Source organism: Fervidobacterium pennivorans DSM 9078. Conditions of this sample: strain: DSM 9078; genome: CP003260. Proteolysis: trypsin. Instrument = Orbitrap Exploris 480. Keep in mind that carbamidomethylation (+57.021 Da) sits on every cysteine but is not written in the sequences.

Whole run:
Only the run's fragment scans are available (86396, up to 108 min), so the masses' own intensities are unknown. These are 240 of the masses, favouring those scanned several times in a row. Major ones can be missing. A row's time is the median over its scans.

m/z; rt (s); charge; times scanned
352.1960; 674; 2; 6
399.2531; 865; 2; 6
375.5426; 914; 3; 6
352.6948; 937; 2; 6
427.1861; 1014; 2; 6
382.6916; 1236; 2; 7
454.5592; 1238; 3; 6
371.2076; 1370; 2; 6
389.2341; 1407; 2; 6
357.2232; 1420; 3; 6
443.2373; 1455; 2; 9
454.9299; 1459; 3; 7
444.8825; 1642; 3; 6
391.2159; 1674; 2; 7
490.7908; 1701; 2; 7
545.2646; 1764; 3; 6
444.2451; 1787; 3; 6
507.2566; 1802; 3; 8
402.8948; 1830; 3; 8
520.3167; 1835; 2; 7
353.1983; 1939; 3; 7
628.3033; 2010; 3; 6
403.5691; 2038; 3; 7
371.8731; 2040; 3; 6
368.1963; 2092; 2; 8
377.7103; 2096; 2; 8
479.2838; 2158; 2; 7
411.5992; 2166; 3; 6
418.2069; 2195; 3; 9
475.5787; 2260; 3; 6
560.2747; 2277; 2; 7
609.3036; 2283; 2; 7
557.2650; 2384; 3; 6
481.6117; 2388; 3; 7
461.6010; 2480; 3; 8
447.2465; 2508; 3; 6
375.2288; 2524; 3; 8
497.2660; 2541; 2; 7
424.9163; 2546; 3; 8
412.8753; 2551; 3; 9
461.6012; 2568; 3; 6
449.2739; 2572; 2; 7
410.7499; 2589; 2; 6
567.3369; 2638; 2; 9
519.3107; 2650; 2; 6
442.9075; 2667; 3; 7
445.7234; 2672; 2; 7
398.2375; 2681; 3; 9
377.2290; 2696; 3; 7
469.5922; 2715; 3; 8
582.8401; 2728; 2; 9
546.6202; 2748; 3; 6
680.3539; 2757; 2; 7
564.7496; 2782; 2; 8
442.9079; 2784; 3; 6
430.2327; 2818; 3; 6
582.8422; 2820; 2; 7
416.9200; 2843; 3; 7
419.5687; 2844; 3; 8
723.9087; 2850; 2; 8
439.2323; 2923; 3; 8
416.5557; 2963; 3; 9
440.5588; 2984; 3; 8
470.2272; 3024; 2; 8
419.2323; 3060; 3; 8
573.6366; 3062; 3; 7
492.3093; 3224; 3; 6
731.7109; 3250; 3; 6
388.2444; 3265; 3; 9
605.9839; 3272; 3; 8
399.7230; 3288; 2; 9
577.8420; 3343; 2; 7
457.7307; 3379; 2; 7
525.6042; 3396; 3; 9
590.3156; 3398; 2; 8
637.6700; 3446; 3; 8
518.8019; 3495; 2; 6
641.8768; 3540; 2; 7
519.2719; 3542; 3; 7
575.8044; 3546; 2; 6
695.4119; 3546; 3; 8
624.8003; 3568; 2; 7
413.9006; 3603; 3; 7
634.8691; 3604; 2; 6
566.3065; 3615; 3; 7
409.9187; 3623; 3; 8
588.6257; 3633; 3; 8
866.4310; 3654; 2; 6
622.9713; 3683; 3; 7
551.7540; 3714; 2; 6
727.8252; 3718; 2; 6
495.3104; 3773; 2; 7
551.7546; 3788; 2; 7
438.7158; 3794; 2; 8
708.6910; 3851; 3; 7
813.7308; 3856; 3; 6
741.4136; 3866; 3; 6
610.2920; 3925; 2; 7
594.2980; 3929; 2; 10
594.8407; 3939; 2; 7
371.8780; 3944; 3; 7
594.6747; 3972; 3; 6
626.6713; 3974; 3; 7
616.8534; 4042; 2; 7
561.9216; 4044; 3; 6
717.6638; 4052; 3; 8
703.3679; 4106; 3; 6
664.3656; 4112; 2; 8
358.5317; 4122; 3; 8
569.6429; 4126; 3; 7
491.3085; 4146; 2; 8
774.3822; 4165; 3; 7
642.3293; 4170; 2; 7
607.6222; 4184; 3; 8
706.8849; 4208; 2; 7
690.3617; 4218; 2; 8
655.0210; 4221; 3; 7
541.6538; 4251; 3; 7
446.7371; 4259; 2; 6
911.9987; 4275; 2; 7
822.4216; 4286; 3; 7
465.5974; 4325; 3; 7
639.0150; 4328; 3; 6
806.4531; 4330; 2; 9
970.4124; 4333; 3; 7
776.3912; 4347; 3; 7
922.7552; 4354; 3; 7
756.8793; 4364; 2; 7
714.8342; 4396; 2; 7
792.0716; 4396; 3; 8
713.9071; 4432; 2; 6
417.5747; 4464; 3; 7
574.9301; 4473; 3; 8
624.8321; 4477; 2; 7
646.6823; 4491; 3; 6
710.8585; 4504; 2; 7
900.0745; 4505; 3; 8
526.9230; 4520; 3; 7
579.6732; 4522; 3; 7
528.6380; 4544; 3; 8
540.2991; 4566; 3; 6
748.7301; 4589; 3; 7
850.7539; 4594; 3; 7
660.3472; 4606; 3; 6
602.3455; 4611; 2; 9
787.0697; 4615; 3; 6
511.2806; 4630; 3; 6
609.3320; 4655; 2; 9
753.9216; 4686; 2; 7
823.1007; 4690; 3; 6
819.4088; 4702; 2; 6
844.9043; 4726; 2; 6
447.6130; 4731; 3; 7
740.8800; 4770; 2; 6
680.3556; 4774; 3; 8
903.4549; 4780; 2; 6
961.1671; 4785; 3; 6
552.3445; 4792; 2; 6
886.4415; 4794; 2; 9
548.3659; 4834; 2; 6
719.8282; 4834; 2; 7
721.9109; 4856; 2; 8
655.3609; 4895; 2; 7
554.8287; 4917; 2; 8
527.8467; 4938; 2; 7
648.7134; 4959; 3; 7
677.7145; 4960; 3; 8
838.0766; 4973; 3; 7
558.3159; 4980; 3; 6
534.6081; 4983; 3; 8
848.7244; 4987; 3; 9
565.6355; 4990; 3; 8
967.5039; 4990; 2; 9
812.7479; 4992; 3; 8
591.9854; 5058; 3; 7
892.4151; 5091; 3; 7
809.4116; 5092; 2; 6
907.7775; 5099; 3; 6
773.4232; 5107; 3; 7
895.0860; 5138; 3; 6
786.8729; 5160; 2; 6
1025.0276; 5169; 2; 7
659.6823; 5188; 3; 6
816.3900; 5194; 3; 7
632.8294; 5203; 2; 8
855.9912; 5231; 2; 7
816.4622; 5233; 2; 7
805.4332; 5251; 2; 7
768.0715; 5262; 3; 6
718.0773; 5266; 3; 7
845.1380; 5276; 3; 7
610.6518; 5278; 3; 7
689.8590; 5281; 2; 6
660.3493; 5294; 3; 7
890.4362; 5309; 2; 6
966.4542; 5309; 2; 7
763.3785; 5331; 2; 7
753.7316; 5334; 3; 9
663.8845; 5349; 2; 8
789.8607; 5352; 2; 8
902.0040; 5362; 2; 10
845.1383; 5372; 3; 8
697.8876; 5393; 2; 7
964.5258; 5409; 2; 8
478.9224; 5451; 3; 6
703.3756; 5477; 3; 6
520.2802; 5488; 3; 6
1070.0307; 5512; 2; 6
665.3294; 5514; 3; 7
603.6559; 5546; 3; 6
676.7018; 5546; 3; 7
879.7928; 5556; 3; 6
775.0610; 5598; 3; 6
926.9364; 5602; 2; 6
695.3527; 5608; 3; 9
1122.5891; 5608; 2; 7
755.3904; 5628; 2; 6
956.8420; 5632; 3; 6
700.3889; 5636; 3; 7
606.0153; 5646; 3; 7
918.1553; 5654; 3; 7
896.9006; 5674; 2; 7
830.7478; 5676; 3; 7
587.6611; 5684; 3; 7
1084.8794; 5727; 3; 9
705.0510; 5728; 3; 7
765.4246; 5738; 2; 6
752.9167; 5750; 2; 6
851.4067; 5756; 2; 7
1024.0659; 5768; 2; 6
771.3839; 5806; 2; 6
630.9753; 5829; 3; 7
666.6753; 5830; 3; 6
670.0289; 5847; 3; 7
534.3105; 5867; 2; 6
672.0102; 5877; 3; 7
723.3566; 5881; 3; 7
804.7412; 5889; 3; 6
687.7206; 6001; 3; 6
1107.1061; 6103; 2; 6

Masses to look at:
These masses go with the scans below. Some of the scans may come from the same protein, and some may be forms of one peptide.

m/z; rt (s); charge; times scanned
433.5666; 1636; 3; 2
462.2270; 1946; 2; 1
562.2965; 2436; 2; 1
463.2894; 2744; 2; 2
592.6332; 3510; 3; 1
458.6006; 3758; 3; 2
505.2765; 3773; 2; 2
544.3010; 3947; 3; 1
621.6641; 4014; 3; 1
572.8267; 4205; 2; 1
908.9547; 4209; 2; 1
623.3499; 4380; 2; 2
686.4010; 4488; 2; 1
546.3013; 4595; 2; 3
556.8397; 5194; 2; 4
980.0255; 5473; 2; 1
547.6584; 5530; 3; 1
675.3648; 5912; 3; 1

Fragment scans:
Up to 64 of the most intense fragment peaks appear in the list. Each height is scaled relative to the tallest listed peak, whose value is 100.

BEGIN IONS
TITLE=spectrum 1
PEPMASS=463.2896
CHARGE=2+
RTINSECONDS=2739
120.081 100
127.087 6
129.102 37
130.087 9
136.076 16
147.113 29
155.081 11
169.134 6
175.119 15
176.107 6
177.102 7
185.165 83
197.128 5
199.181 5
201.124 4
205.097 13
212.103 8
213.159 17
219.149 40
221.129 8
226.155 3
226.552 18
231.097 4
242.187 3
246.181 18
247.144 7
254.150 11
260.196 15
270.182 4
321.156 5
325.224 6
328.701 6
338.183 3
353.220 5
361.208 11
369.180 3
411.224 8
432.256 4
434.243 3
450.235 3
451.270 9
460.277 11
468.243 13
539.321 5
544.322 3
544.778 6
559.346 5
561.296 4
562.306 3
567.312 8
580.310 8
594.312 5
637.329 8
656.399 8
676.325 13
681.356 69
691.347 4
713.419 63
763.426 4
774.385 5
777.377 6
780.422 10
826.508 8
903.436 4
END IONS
Assignments: 185.165 a2+ | 713.419 y7+ | 129.102 y1-H2O+ | 147.113 y1+ | 246.181 y2+ | 213.159 b2+ | 460.277 y4+ | 254.150 internal GPV | 361.208 y3+ | 130.087 y1-NH3+ | 826.508 y8+ | 656.399 y6+ | 411.224 internal PVVD | 328.701 y6++ | 559.346 y5+ | 353.220 internal GPVV | 270.182 b3+ | 242.187 a3+
Potential peptides:
#1 VIGPVVDVK - high
Further peaks fit a co-eluting peptide: FVTEIYR (2+, m/z 464.25): 175.119 y1+ | 247.144 b2+ | 338.183 y2+ | 451.270 y3+ | 580.310 y4+ | 681.356 y5+ | 780.422 y6+

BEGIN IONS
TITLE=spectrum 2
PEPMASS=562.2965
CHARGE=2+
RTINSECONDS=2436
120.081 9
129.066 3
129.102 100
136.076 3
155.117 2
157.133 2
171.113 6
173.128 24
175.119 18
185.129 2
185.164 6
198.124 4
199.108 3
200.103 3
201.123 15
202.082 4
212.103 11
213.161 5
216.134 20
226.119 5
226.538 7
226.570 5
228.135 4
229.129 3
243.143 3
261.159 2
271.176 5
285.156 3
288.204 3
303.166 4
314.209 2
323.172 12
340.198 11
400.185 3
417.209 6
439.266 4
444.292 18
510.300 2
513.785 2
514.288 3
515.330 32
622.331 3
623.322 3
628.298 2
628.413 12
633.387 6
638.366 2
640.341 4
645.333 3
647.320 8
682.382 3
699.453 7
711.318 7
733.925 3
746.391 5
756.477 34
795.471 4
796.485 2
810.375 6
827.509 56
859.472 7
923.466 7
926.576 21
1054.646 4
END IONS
Assignments: 173.128 a2+ | 175.119 y1+ | 201.123 b2+ | 647.320 y5-CH4SO+ | 859.472 y7-CH4SO+ | 711.318 y5+ | 923.466 y7+ | 810.375 y6+ | 746.391 y6-CH4SO+ | 271.176 y2-NH3+ | 288.204 y2+ | 314.209 b3+
Potential peptides:
#1 TVLVM(+15.99)EM(+15.99)IR - fairly high

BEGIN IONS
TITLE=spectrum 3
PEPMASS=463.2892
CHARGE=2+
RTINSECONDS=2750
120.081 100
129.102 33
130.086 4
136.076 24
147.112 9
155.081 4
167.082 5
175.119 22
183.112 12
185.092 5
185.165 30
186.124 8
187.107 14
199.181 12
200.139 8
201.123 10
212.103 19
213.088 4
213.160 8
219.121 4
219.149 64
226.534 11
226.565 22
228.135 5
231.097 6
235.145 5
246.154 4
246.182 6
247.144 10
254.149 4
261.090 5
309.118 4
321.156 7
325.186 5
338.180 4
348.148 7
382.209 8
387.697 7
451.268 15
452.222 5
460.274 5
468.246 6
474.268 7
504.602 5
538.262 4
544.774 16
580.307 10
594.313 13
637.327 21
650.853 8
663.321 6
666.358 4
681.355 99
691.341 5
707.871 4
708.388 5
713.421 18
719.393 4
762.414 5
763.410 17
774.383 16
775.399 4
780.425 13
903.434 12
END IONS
The same precursor as scan 1 and at about the same time. Shared peaks include that scan's b2+, y1+, y2+, y4+ and y7+.
Assignments: 129.102 y1-H2O+ | 185.165 a2+ | 713.421 y7+ | 147.112 y1+ | 213.160 b2+ | 246.182 y2+ | 460.274 y4+ | 130.086 y1-NH3+
Potential peptides:
#1 VIGPVVDVK - fairly high
Further peaks fit a co-eluting peptide: FVTEIYR (2+, m/z 464.25): 175.119 y1+ | 247.144 b2+ | 338.180 y2+ | 451.268 y3+ | 580.307 y4+ | 681.355 y5+ | 780.425 y6+

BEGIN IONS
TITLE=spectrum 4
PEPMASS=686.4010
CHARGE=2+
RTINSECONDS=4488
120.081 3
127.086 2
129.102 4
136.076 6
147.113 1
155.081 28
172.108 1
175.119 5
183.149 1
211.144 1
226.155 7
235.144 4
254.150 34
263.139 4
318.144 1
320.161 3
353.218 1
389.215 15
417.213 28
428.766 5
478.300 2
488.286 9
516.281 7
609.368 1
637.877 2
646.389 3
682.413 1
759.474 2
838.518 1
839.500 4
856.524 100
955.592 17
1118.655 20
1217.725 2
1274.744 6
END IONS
Assignments: 856.524 y7+ | 254.150 b3+ | 417.213 b4+ | 155.081 b2+ | 1118.655 y9+ | 955.592 y8+ | 389.215 a4+ | 488.286 a5+ | 516.281 b5+ | 226.155 a3+ | 1274.744 y11+ | 136.076 immonium Y | 428.766 y7++ | 175.119 y1+ | 839.500 y7-NH3+ | 263.139 internal VY | 235.144 internal VY-CO | 320.161 internal GVY | 646.389 y5+ | 759.474 y6+ | 1217.725 y10+ | 127.086 a2+ | 637.877 y11++ | 478.300 y8++ | 183.149 internal PI-CO | 609.368 y10++ | 211.144 internal PI | 838.518 y7-H2O+ | 682.413 internal PIKETI
Potential peptides:
#1 PGVYVPIKETIR - high

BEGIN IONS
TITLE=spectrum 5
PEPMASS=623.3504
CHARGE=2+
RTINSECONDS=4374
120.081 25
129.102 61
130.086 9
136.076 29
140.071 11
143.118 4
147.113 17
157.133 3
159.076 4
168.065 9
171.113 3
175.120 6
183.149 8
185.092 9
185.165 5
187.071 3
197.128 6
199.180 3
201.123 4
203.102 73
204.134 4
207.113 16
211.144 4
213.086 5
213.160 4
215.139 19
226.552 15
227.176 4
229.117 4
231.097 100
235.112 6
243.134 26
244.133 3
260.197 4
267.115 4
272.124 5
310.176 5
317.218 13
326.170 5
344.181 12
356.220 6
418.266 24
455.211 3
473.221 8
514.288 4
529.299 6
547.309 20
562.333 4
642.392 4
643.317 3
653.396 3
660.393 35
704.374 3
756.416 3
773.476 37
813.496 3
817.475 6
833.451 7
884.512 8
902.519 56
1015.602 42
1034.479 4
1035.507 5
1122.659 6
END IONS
Assignments: 231.097 b2+ | 203.102 a2+ | 129.102 y1-H2O+ | 902.519 y8+ | 1015.602 y9+ | 773.476 y7+ | 660.393 y6+ | 243.134 internal EI | 418.266 y4+ | 547.309 y5+ | 215.139 internal EI-CO | 147.113 y1+ | 317.218 y3+ | 344.181 b3+ | 130.086 y1-NH3+ | 884.512 y8-H2O+ | 473.221 b4+ | 356.220 internal IEI | 529.299 y5-H2O+ | 213.086 b2-H2O+ | 326.170 b3-H2O+ | 143.118 internal GL-CO | 260.197 y2+ | 159.076 internal TG | 227.176 internal IL | 455.211 b4-H2O+ | 171.113 internal GL | 199.180 internal IL-CO
Potential peptides:
#1 TEIEILETGLK - high

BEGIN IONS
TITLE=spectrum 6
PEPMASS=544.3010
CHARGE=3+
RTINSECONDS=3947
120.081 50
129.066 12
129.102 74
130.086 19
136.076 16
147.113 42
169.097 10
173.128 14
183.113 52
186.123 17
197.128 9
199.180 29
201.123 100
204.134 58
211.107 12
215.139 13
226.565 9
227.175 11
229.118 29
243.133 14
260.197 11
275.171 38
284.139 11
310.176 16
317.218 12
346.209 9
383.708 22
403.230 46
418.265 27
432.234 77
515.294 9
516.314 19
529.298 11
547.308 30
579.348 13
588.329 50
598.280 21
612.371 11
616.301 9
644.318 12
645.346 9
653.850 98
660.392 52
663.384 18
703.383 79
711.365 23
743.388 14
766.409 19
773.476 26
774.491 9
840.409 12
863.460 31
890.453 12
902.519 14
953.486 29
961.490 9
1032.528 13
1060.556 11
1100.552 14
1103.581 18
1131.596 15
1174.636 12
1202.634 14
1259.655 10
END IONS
Relative to scan 5, this peptide measures about 385.19 Da heavier. Shared peaks include scan 5's y1+, y2+, y3+, y4+, y5+, y6+, y7+ and y8+.
Assignments: 201.123 y4-NH3++ | 129.102 y1-H2O+ | 660.392 y6+ | 147.113 y1+ | 547.308 y5+ | 953.486 b8-H2O+ | 418.265 y4+ | 773.476 y7+ | 711.365 b6-H2O+ | 598.280 b5-H2O+ | 130.086 y1-NH3+ | 902.519 y8+ | 317.218 y3+ | 840.409 b7-H2O+ | 529.298 y5-H2O+ | 260.197 y2+
Potential peptides:
#1 EQKTEIEILETGLK - high

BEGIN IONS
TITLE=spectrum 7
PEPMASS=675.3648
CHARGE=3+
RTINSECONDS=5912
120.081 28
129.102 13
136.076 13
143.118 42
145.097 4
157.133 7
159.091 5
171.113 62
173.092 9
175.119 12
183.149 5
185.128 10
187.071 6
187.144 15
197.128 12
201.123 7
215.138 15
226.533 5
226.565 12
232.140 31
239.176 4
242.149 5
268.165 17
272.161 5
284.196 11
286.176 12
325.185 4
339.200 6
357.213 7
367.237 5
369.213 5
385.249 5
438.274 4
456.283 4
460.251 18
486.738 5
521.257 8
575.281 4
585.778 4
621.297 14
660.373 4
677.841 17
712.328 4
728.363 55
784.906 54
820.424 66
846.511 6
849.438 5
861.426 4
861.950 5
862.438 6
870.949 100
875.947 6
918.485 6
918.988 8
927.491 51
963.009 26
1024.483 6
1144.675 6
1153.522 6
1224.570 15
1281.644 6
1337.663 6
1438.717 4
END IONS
Assignments: 870.949 y15++ | 820.424 y14++ | 171.113 b2+ | 728.363 y12++ | 784.906 y13++ | 927.491 y16++ | 143.118 a2+ | 232.140 y2+ | 120.081 immonium F | 963.009 y17++ | 460.251 y4+ | 677.841 y11++ | 268.165 internal ALT-H2O | 187.144 internal LT-CO | 215.138 internal LT | 1224.570 y10-NH3+ | 621.297 y10++ | 136.076 immonium Y | 197.128 internal LT-H2O | 286.176 internal ALT | 175.119 y1+ | 284.196 b3+ | 185.128 internal AL | 173.092 internal TA | 521.257 y8++ | 918.988 y16-H2O++ isotope | 157.133 internal AL-CO | 357.213 internal ALTA | 1153.522 y9-NH3+ | 918.485 y16-H2O++ | 187.071 internal EG | 862.438 y15-NH3++ | 1024.483 y8-NH3+ | 861.950 y15-H2O++ | 367.237 b4-H2O+ | 861.426 y7-NH3+ | 575.281 y5+ | 438.274 b5-H2O+ | 585.778 y9++ | 145.097 internal TA-CO | 456.283 b5+
Potential peptides:
#1 VALTALTIAEYFRDVEGR - high

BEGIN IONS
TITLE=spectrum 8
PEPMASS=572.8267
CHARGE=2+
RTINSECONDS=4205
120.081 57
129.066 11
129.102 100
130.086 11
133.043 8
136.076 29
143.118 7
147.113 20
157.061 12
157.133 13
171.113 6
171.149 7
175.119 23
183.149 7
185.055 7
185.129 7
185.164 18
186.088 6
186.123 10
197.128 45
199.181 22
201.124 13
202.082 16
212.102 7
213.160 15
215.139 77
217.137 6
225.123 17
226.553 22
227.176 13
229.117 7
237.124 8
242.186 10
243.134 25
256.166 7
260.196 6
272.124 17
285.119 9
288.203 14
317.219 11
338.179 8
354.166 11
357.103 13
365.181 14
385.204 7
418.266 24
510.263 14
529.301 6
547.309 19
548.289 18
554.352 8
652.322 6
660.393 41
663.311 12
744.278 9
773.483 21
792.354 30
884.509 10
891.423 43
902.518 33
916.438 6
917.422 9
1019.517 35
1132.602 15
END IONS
Compared with scan 5, the neutral mass is about 101.05 Da lighter. Shared peaks include that scan's y1+, y2+, y3+, y4+, y5+, y6+, y7+ and y8+. Shifted by that mass: scan 5's b3+ to 243.134 (b2+ here).
Assignments: 129.102 y1-H2O+ | 215.139 a2+ | 660.393 y6+ | 902.518 y8+ | 243.134 b2+ | 418.266 y4+ | 773.483 y7+ | 147.113 y1+ | 547.309 y5+ | 225.123 b2-H2O+ | 354.166 b3-H2O+ | 317.219 y3+ | 130.086 y1-NH3+ | 884.509 y8-H2O+ | 242.186 y2-H2O+ | 529.301 y5-H2O+ | 260.196 y2+
Potential peptides:
#1 EIEILETGLK - high

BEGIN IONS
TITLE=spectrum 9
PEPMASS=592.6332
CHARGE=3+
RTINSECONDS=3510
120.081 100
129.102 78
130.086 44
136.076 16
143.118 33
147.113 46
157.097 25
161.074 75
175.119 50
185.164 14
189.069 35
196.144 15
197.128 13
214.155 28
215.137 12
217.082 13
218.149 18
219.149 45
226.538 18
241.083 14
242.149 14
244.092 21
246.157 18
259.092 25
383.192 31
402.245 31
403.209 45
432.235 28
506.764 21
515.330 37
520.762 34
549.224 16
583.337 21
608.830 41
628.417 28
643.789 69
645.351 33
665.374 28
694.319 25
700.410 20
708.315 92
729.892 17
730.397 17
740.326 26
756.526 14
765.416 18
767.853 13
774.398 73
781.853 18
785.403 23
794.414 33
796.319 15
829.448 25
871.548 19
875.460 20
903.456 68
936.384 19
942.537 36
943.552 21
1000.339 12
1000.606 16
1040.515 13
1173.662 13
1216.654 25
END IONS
Assignments: 161.074 a2+ | 175.119 y1+ | 608.830 y10++ | 515.330 y4+ | 189.069 b2+ | 794.414 y13++ | 402.245 y3+ | 628.417 y5+ | 665.374 y11++ | 1216.654 y10+ | 785.403 y13-H2O++ | 730.397 y12++ isotope | 729.892 y12++
Potential peptides:
#1 GMEELSEEDKLIVQR - high

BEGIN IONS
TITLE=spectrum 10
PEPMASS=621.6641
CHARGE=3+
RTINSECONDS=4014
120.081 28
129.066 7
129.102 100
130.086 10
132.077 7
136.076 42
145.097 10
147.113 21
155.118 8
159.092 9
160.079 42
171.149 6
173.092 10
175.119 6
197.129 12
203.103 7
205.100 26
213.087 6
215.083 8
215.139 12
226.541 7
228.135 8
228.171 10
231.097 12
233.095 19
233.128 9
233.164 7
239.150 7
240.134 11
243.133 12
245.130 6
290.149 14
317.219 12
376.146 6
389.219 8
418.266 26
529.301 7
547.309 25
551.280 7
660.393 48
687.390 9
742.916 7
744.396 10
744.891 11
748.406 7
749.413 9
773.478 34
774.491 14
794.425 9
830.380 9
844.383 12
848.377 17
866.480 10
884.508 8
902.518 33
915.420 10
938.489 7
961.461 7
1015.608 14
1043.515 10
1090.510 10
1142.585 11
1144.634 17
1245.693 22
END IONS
Compared with scan 6, this peptide measures about 232.09 Da heavier. The peaks in common include scan 6's y1+, y3+, y4+, y5+, y6+, y7+ and y8+.
Assignments: 129.102 y1-H2O+ | 660.393 y6+ | 773.478 y7+ | 902.518 y8+ | 418.266 y4+ | 205.100 a2+ | 547.309 y5+ | 1245.693 y11+ | 147.113 y1+ | 233.095 b2+ | 848.377 b7+ | 1015.608 y9+ | 317.219 y3+ | 243.133 internal EI | 231.097 internal TE | 215.139 internal EI-CO | 130.086 y1-NH3+ | 866.480 y15++ | 1090.510 b9+ | 215.083 b2-H2O+ | 884.508 y8-H2O+ | 742.916 y13-NH3++ | 203.103 internal TE-CO | 529.301 y5-H2O+ | 961.461 b8+ | 213.087 internal TE-H2O
Potential peptides:
#1 MTEQKTEIEILETGLK - high

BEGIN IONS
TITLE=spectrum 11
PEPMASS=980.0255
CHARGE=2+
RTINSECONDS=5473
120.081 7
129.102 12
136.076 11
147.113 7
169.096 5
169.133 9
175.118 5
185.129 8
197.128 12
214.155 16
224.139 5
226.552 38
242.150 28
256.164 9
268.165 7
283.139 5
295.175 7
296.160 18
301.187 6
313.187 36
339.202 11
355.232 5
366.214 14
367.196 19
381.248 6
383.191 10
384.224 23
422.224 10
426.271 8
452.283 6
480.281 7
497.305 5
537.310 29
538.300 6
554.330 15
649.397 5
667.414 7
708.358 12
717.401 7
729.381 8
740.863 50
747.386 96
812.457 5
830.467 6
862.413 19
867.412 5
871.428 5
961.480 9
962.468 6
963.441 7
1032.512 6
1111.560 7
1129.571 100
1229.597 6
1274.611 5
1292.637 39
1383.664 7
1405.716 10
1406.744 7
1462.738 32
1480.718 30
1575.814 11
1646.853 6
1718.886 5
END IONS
Assignments: 1129.571 y11+ | 747.386 y7+ | 1292.637 y12+ | 313.187 b3+ | 1462.738 y14+ | 242.150 b2+ | 384.224 b4+ | 367.196 b4-NH3+ | 862.413 y8+ | 296.160 b3-NH3+ | 214.155 a2+ | 554.330 b6+ | 366.214 b4-H2O+ | 129.102 y1-H2O+ | 1575.814 y15+ | 136.076 immonium Y | 383.191 internal PAVD | 1405.716 y13+ | 422.224 y4+ | 256.164 internal LAA | 961.480 y9+ | 185.129 internal LA | 729.381 y7-H2O+ | 480.281 b5-NH3+ | 667.414 b7+ | 268.165 internal PAV | 295.175 b3-H2O+ | 1111.560 y11-H2O+ | 147.113 y1+ | 1032.512 y10+ | 830.467 b8+ | 1646.853 y16+ | 649.397 b7-H2O+ | 497.305 b5+ | 169.096 internal PA | 812.457 b8-H2O+ | 224.139 b2-H2O+ | 1274.611 y12-H2O+ | 355.232 internal ALGL
Potential peptides:
#1 QLAALGLYPAVDPLDSTSK - high

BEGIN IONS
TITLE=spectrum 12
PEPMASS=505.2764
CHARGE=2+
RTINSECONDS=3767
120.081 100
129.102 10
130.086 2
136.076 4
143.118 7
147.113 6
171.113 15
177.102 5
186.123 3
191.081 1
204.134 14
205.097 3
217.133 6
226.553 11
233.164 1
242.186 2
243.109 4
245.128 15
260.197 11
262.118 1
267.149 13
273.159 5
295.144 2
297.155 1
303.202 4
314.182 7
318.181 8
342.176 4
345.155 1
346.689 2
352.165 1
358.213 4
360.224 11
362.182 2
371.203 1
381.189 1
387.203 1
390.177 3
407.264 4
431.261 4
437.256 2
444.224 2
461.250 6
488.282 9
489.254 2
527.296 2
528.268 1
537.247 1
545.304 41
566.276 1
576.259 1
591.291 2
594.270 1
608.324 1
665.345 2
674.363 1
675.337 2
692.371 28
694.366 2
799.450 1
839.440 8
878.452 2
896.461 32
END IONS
Assignments: 120.081 immonium F | 545.304 y7+ | 896.461 y10+ | 692.371 y8+ | 171.113 b2+ | 204.134 y2+ | 267.149 internal FF-CO | 360.224 y4+ | 129.102 y1-H2O+ | 488.282 y6+ | 318.181 b3+ | 839.440 y9+ | 143.118 a2+ | 147.113 y1+ | 177.102 internal GF-CO | 431.261 y5+ | 303.202 y3+ | 243.109 internal GGAG | 205.097 internal GF | 186.123 y2-H2O+ | 346.689 y8++ | 295.144 internal FF | 130.086 y1-NH3+ | 352.165 internal GFF | 262.118 internal FGG
Potential peptides:
#1 IGFFGGAGVGK - high

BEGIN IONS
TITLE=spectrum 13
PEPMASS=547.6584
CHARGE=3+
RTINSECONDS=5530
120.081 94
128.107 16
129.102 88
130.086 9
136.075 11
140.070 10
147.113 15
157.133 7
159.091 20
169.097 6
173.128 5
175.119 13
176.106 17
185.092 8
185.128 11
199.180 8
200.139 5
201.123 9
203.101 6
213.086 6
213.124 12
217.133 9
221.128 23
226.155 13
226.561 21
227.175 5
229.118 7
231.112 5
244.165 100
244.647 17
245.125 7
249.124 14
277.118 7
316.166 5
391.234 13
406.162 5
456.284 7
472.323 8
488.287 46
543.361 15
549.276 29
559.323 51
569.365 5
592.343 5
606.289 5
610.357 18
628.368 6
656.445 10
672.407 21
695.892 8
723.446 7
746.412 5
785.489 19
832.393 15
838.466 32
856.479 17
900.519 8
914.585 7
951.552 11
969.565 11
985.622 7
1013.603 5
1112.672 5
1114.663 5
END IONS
Assignments: 244.165 y2+ | 120.081 immonium F | 129.102 y1-H2O+ | 559.323 y5+ | 488.287 y4+ | 838.466 b8-H2O+ | 672.407 y6+ | 785.489 y7+ | 610.357 b6-H2O+ | 856.479 b8+ | 244.647 y4++ | 147.113 y1+ | 391.234 y3+ | 226.155 y2-H2O+ | 185.128 internal LA | 951.552 b9-H2O+ | 969.565 b9+ | 201.123 internal ID-CO | 130.086 y1-NH3+ | 900.519 y8+ | 199.180 internal LL-CO | 456.284 internal KVID | 157.133 internal LA-CO | 723.446 b7-H2O+ | 229.118 internal ID | 628.368 b6+ | 169.097 internal AP | 203.101 a2+ | 213.086 b2-H2O+ | 1013.603 y9+ | 227.175 internal LL | 1112.672 y10+ | 316.166 internal APF
Potential peptides:
#1 ETGLKVIDLLAPFPK - high

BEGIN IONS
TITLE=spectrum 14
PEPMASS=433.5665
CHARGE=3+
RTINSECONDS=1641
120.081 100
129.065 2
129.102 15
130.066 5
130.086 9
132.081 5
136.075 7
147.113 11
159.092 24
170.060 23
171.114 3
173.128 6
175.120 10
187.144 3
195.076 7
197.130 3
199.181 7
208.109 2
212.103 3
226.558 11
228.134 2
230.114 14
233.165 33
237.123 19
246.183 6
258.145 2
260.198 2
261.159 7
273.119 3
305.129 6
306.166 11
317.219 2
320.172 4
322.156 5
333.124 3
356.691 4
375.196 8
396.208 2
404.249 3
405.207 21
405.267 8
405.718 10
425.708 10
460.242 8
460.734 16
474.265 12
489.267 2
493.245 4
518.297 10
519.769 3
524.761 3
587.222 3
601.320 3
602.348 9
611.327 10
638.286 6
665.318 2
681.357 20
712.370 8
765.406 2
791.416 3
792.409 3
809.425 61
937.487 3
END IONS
Assignments: 120.081 immonium F | 809.425 y7+ | 233.165 a2+ | 460.734 y8-NH3++ | 230.114 internal TQ | 474.265 y4+ | 306.166 y5++ | 611.327 y5+ | 175.120 y1+ | 712.370 y6+ | 375.196 y3+ | 460.242 y8-H2O++ | 261.159 b2+ | 356.691 y6++ | 792.409 y7-NH3+ | 212.103 internal TQ-H2O | 937.487 y8+ | 519.769 y9++ | 171.114 internal VA | 791.416 y7-H2O+ | 489.267 b9-H2O++ | 396.208 y7-H2O++
Potential peptides:
#1 FLTQPTHVAER - high

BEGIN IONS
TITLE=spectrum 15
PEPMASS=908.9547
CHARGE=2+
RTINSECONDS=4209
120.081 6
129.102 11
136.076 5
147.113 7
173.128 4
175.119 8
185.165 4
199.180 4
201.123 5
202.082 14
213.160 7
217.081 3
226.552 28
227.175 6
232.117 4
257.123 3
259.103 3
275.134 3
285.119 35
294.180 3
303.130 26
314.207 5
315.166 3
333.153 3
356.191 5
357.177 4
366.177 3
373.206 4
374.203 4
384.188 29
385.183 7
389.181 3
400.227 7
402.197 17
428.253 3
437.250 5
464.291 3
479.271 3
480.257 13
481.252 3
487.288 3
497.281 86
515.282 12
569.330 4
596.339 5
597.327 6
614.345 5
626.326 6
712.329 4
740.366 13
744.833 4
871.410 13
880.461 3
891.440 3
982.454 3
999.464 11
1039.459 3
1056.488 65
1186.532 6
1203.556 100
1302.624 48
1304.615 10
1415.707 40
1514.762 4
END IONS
Assignments: 1203.556 y11+ | 497.281 y5+ | 1056.488 y10+ | 1302.624 y12+ | 1415.707 y13+ | 285.119 b3-H2O+ | 384.188 b4-H2O+ | 303.130 b3+ | 402.197 b4+ | 202.082 b2+ | 871.410 y8+ | 480.257 y5-NH3+ | 740.366 y7+ | 515.282 b5+ | 999.464 y9+ | 175.119 y1+ | 400.227 y4+ | 213.160 internal VL | 1186.532 y11-NH3+ | 120.081 immonium F | 597.327 b6-NH3+ | 626.326 y6+ | 614.345 b6+ | 201.123 internal TV | 596.339 b6-H2O+ | 314.207 internal TVL | 173.128 internal TV-CO | 1514.762 y14+ | 185.165 internal VL-CO | 374.203 a4+ | 1039.459 y10-NH3+ | 487.288 a5+ | 315.166 internal NTV | 275.134 a3+ | 428.253 internal NTVL | 333.153 internal FGQ
Potential peptides:
#1 SNTVLVFGQMNEPPGAR - high

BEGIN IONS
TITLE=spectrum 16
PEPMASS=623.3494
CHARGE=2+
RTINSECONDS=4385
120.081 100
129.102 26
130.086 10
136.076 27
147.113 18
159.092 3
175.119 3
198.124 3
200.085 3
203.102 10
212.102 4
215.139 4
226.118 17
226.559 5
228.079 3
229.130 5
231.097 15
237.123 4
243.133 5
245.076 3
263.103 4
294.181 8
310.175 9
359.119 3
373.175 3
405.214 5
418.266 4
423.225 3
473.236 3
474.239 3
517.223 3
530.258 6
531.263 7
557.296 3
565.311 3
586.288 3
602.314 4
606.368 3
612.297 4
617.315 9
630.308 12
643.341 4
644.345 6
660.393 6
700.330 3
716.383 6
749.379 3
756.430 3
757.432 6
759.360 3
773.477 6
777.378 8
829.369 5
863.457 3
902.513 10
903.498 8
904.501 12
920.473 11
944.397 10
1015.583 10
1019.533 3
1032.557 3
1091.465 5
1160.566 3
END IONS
Same precursor as scan 5 and at about the same time. The peaks in common include that scan's b2+, y1+, y4+, y6+, y7+ and y8+.
Assignments: 129.102 y1-H2O+ | 147.113 y1+ | 231.097 b2+ | 203.102 a2+ | 130.086 y1-NH3+ | 902.513 y8+ | 773.477 y7+ | 660.393 y6+ | 418.266 y4+
Potential peptides:
#1 TEIEILETGLK - high
Further peaks fit a co-eluting peptide: KEDGSLFFDENYEFK (3+, m/z 623.28): 294.181 y2+ | 423.225 y3+ | 517.223 b5+ | 586.288 y4+ | 630.308 b6+ | 700.330 y5+ | 777.378 b7+ | 829.369 y6+ | 944.397 y7+ | 1091.465 y8+

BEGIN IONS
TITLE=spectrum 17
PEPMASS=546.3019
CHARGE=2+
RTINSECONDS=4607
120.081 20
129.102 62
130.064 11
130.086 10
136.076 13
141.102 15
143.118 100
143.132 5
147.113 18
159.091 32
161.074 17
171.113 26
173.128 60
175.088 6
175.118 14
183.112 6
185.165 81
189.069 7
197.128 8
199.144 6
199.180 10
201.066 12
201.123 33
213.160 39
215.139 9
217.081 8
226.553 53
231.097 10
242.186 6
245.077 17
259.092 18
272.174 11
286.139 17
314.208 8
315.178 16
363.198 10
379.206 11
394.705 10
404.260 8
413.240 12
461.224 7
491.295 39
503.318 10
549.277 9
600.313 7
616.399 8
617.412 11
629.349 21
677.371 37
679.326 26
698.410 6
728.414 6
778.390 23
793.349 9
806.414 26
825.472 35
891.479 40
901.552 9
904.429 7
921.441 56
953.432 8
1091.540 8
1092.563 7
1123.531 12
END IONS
Relative to scan 2, the neutral mass is about 31.99 Da lighter. The peaks in common include scan 2's b2+, b3+ and y1+. Moved by the same mass: that scan's y5+ to 679.326, y6+ to 778.390, y7+ to 891.479.
Assignments: 173.128 a2+ | 891.479 y7+ | 201.123 b2+ | 679.326 y5+ | 778.390 y6+ | 175.118 y1+ | 314.208 b3+ | 183.112 b2-H2O+
Potential peptides:
#1 TVLVMEMIR - high
Further peaks fit a co-eluting peptide: EEIKVVIPVHLFGR (3+, m/z 545.99): 259.092 b2+ | 379.206 y3+ | 629.349 y5+ | 698.410 b6+ | 728.414 y6+ | 825.472 y7+

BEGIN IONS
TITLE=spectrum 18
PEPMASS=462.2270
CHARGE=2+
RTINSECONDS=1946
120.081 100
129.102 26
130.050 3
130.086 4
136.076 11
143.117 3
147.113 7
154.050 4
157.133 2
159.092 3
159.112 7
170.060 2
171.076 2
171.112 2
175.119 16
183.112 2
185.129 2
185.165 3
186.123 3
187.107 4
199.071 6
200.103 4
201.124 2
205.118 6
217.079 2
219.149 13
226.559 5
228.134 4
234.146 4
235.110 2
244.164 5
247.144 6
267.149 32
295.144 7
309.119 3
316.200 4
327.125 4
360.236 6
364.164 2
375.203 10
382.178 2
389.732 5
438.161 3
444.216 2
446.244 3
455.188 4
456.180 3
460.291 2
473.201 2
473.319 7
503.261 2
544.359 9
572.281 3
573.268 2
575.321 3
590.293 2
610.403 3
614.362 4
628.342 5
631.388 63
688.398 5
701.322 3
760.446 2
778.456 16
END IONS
Assignments: 120.081 immonium F | 219.149 a2+ | 375.203 b3+ | 247.144 b2+ | 205.118 y2+ | 187.107 y2-H2O+ | 446.244 b4+ | 572.281 b6-H2O+ | 701.322 b7-H2O+ | 503.261 b5+ | 573.268 b6-NH3+ | 590.293 b6+
Potential peptides:
#1 FVQAGSEVS - medium

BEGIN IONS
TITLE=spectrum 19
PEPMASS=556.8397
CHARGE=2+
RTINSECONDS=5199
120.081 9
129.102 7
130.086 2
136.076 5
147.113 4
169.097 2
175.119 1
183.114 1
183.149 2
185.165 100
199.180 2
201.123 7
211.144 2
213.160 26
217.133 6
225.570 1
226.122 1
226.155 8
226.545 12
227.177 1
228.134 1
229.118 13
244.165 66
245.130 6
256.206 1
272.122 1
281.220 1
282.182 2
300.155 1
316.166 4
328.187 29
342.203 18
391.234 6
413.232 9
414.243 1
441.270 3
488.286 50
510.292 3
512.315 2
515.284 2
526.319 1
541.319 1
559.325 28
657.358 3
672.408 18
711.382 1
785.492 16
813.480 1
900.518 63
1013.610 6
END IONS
Against scan 13, this peptide measures about 528.29 Da lighter. Shared peaks include scan 13's y2+, y3+, y4+, y5+, y6+, y7+, y8+ and y9+. Moved by the same mass: scan 13's b8+ to 328.187 (b3+ here), b9+ to 441.270 (b4+ here).
Assignments: 185.165 a2+ | 244.165 y2+ | 900.518 y8+ | 488.286 y4+ | 328.187 b3+ | 559.325 y5+ | 213.160 b2+ | 672.408 y6+ | 342.203 internal IDL | 785.492 y7+ | 229.118 internal ID | 120.081 immonium F | 226.155 y2-H2O+ | 201.123 internal ID-CO | 129.102 y1-H2O+ | 391.234 y3+ | 245.130 internal PF | 217.133 internal PF-CO | 1013.610 y9+ | 147.113 y1+ | 316.166 internal APF | 441.270 b4+ | 130.086 y1-NH3+ | 199.180 internal LL-CO | 169.097 internal AP | 282.182 internal LAP | 227.177 internal LL
Potential peptides:
#1 VIDLLAPFPK - high

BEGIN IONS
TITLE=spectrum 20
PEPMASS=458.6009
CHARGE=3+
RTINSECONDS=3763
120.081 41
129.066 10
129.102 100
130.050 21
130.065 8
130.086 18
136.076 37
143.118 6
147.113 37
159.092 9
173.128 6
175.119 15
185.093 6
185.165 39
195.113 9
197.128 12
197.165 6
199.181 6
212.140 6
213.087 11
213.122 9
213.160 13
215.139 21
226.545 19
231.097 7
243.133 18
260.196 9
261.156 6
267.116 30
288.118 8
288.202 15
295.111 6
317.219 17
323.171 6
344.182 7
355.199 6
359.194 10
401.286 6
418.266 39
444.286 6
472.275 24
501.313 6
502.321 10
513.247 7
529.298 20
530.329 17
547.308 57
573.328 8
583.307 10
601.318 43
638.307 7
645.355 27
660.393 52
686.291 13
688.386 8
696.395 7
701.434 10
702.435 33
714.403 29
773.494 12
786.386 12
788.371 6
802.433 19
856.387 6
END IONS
Relative to scan 5, the neutral mass is about 128.09 Da heavier. Recurring here: that scan's y1+, y2+, y3+, y4+, y5+ and y6+. Shifted by that mass: scan 5's b2+ to 359.194 (b3+ here), b3+ to 472.275 (b4+ here), b4+ to 601.318 (b5+ here).
Assignments: 129.102 y1-H2O+ | 547.308 y5+ | 660.393 y6+ | 601.318 b5+ | 418.266 y4+ | 147.113 y1+ | 714.403 b6+ | 472.275 b4+ | 529.298 b9++ | 130.086 y1-NH3+ | 317.219 y3+ | 583.307 b5-H2O+ | 359.194 b3+ | 213.122 b2-NH3+ | 260.196 y2+ | 288.118 internal ETG | 573.328 a5+ | 696.395 b6-H2O+ | 344.182 internal TEI | 212.140 b2-H2O+
Potential peptides:
#1 KTEIEILETGLK - high

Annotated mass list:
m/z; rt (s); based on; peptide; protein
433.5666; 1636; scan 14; FLTQPTHVAER; atpD
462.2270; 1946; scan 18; FVQAGSEVS (uncertain); atpD, if the peptide is right
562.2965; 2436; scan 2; TVLVM(+15.99)EM(+15.99)IR; atpD
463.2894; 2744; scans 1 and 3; VIGPVVDVK; atpD
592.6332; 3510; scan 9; GMEELSEEDKLIVQR; atpD
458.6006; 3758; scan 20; KTEIEILETGLK; atpD
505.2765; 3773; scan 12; IGFFGGAGVGK; atpD
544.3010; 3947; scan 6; EQKTEIEILETGLK; atpD
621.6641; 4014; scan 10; MTEQKTEIEILETGLK; atpD
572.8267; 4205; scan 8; EIEILETGLK; atpD
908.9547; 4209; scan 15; SNTVLVFGQMNEPPGAR; atpD
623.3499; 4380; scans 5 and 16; TEIEILETGLK; atpD
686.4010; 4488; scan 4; PGVYVPIKETIR; atpD
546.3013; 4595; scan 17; TVLVMEMIR; atpD
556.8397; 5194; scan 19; VIDLLAPFPK; atpD
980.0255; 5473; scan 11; QLAALGLYPAVDPLDSTSK; atpD
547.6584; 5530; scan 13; ETGLKVIDLLAPFPK; atpD
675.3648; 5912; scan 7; VALTALTIAEYFRDVEGR; atpD

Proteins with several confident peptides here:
- Scans 1, 2, 3, 4, 5, 6, 7, 8, 9, 10, 11, 12, 13, 14, 15, 16, 17, 19 and 20: 16 peptides of ATP synthase subunit beta (atpD, H9UB85). These scans cover residues 12-20, 122-147, 151-170, 206-222, 225-242, 331-349, 385-399, 406-416 and 421-432 of its 472 residues. Scan 18 may belong here too.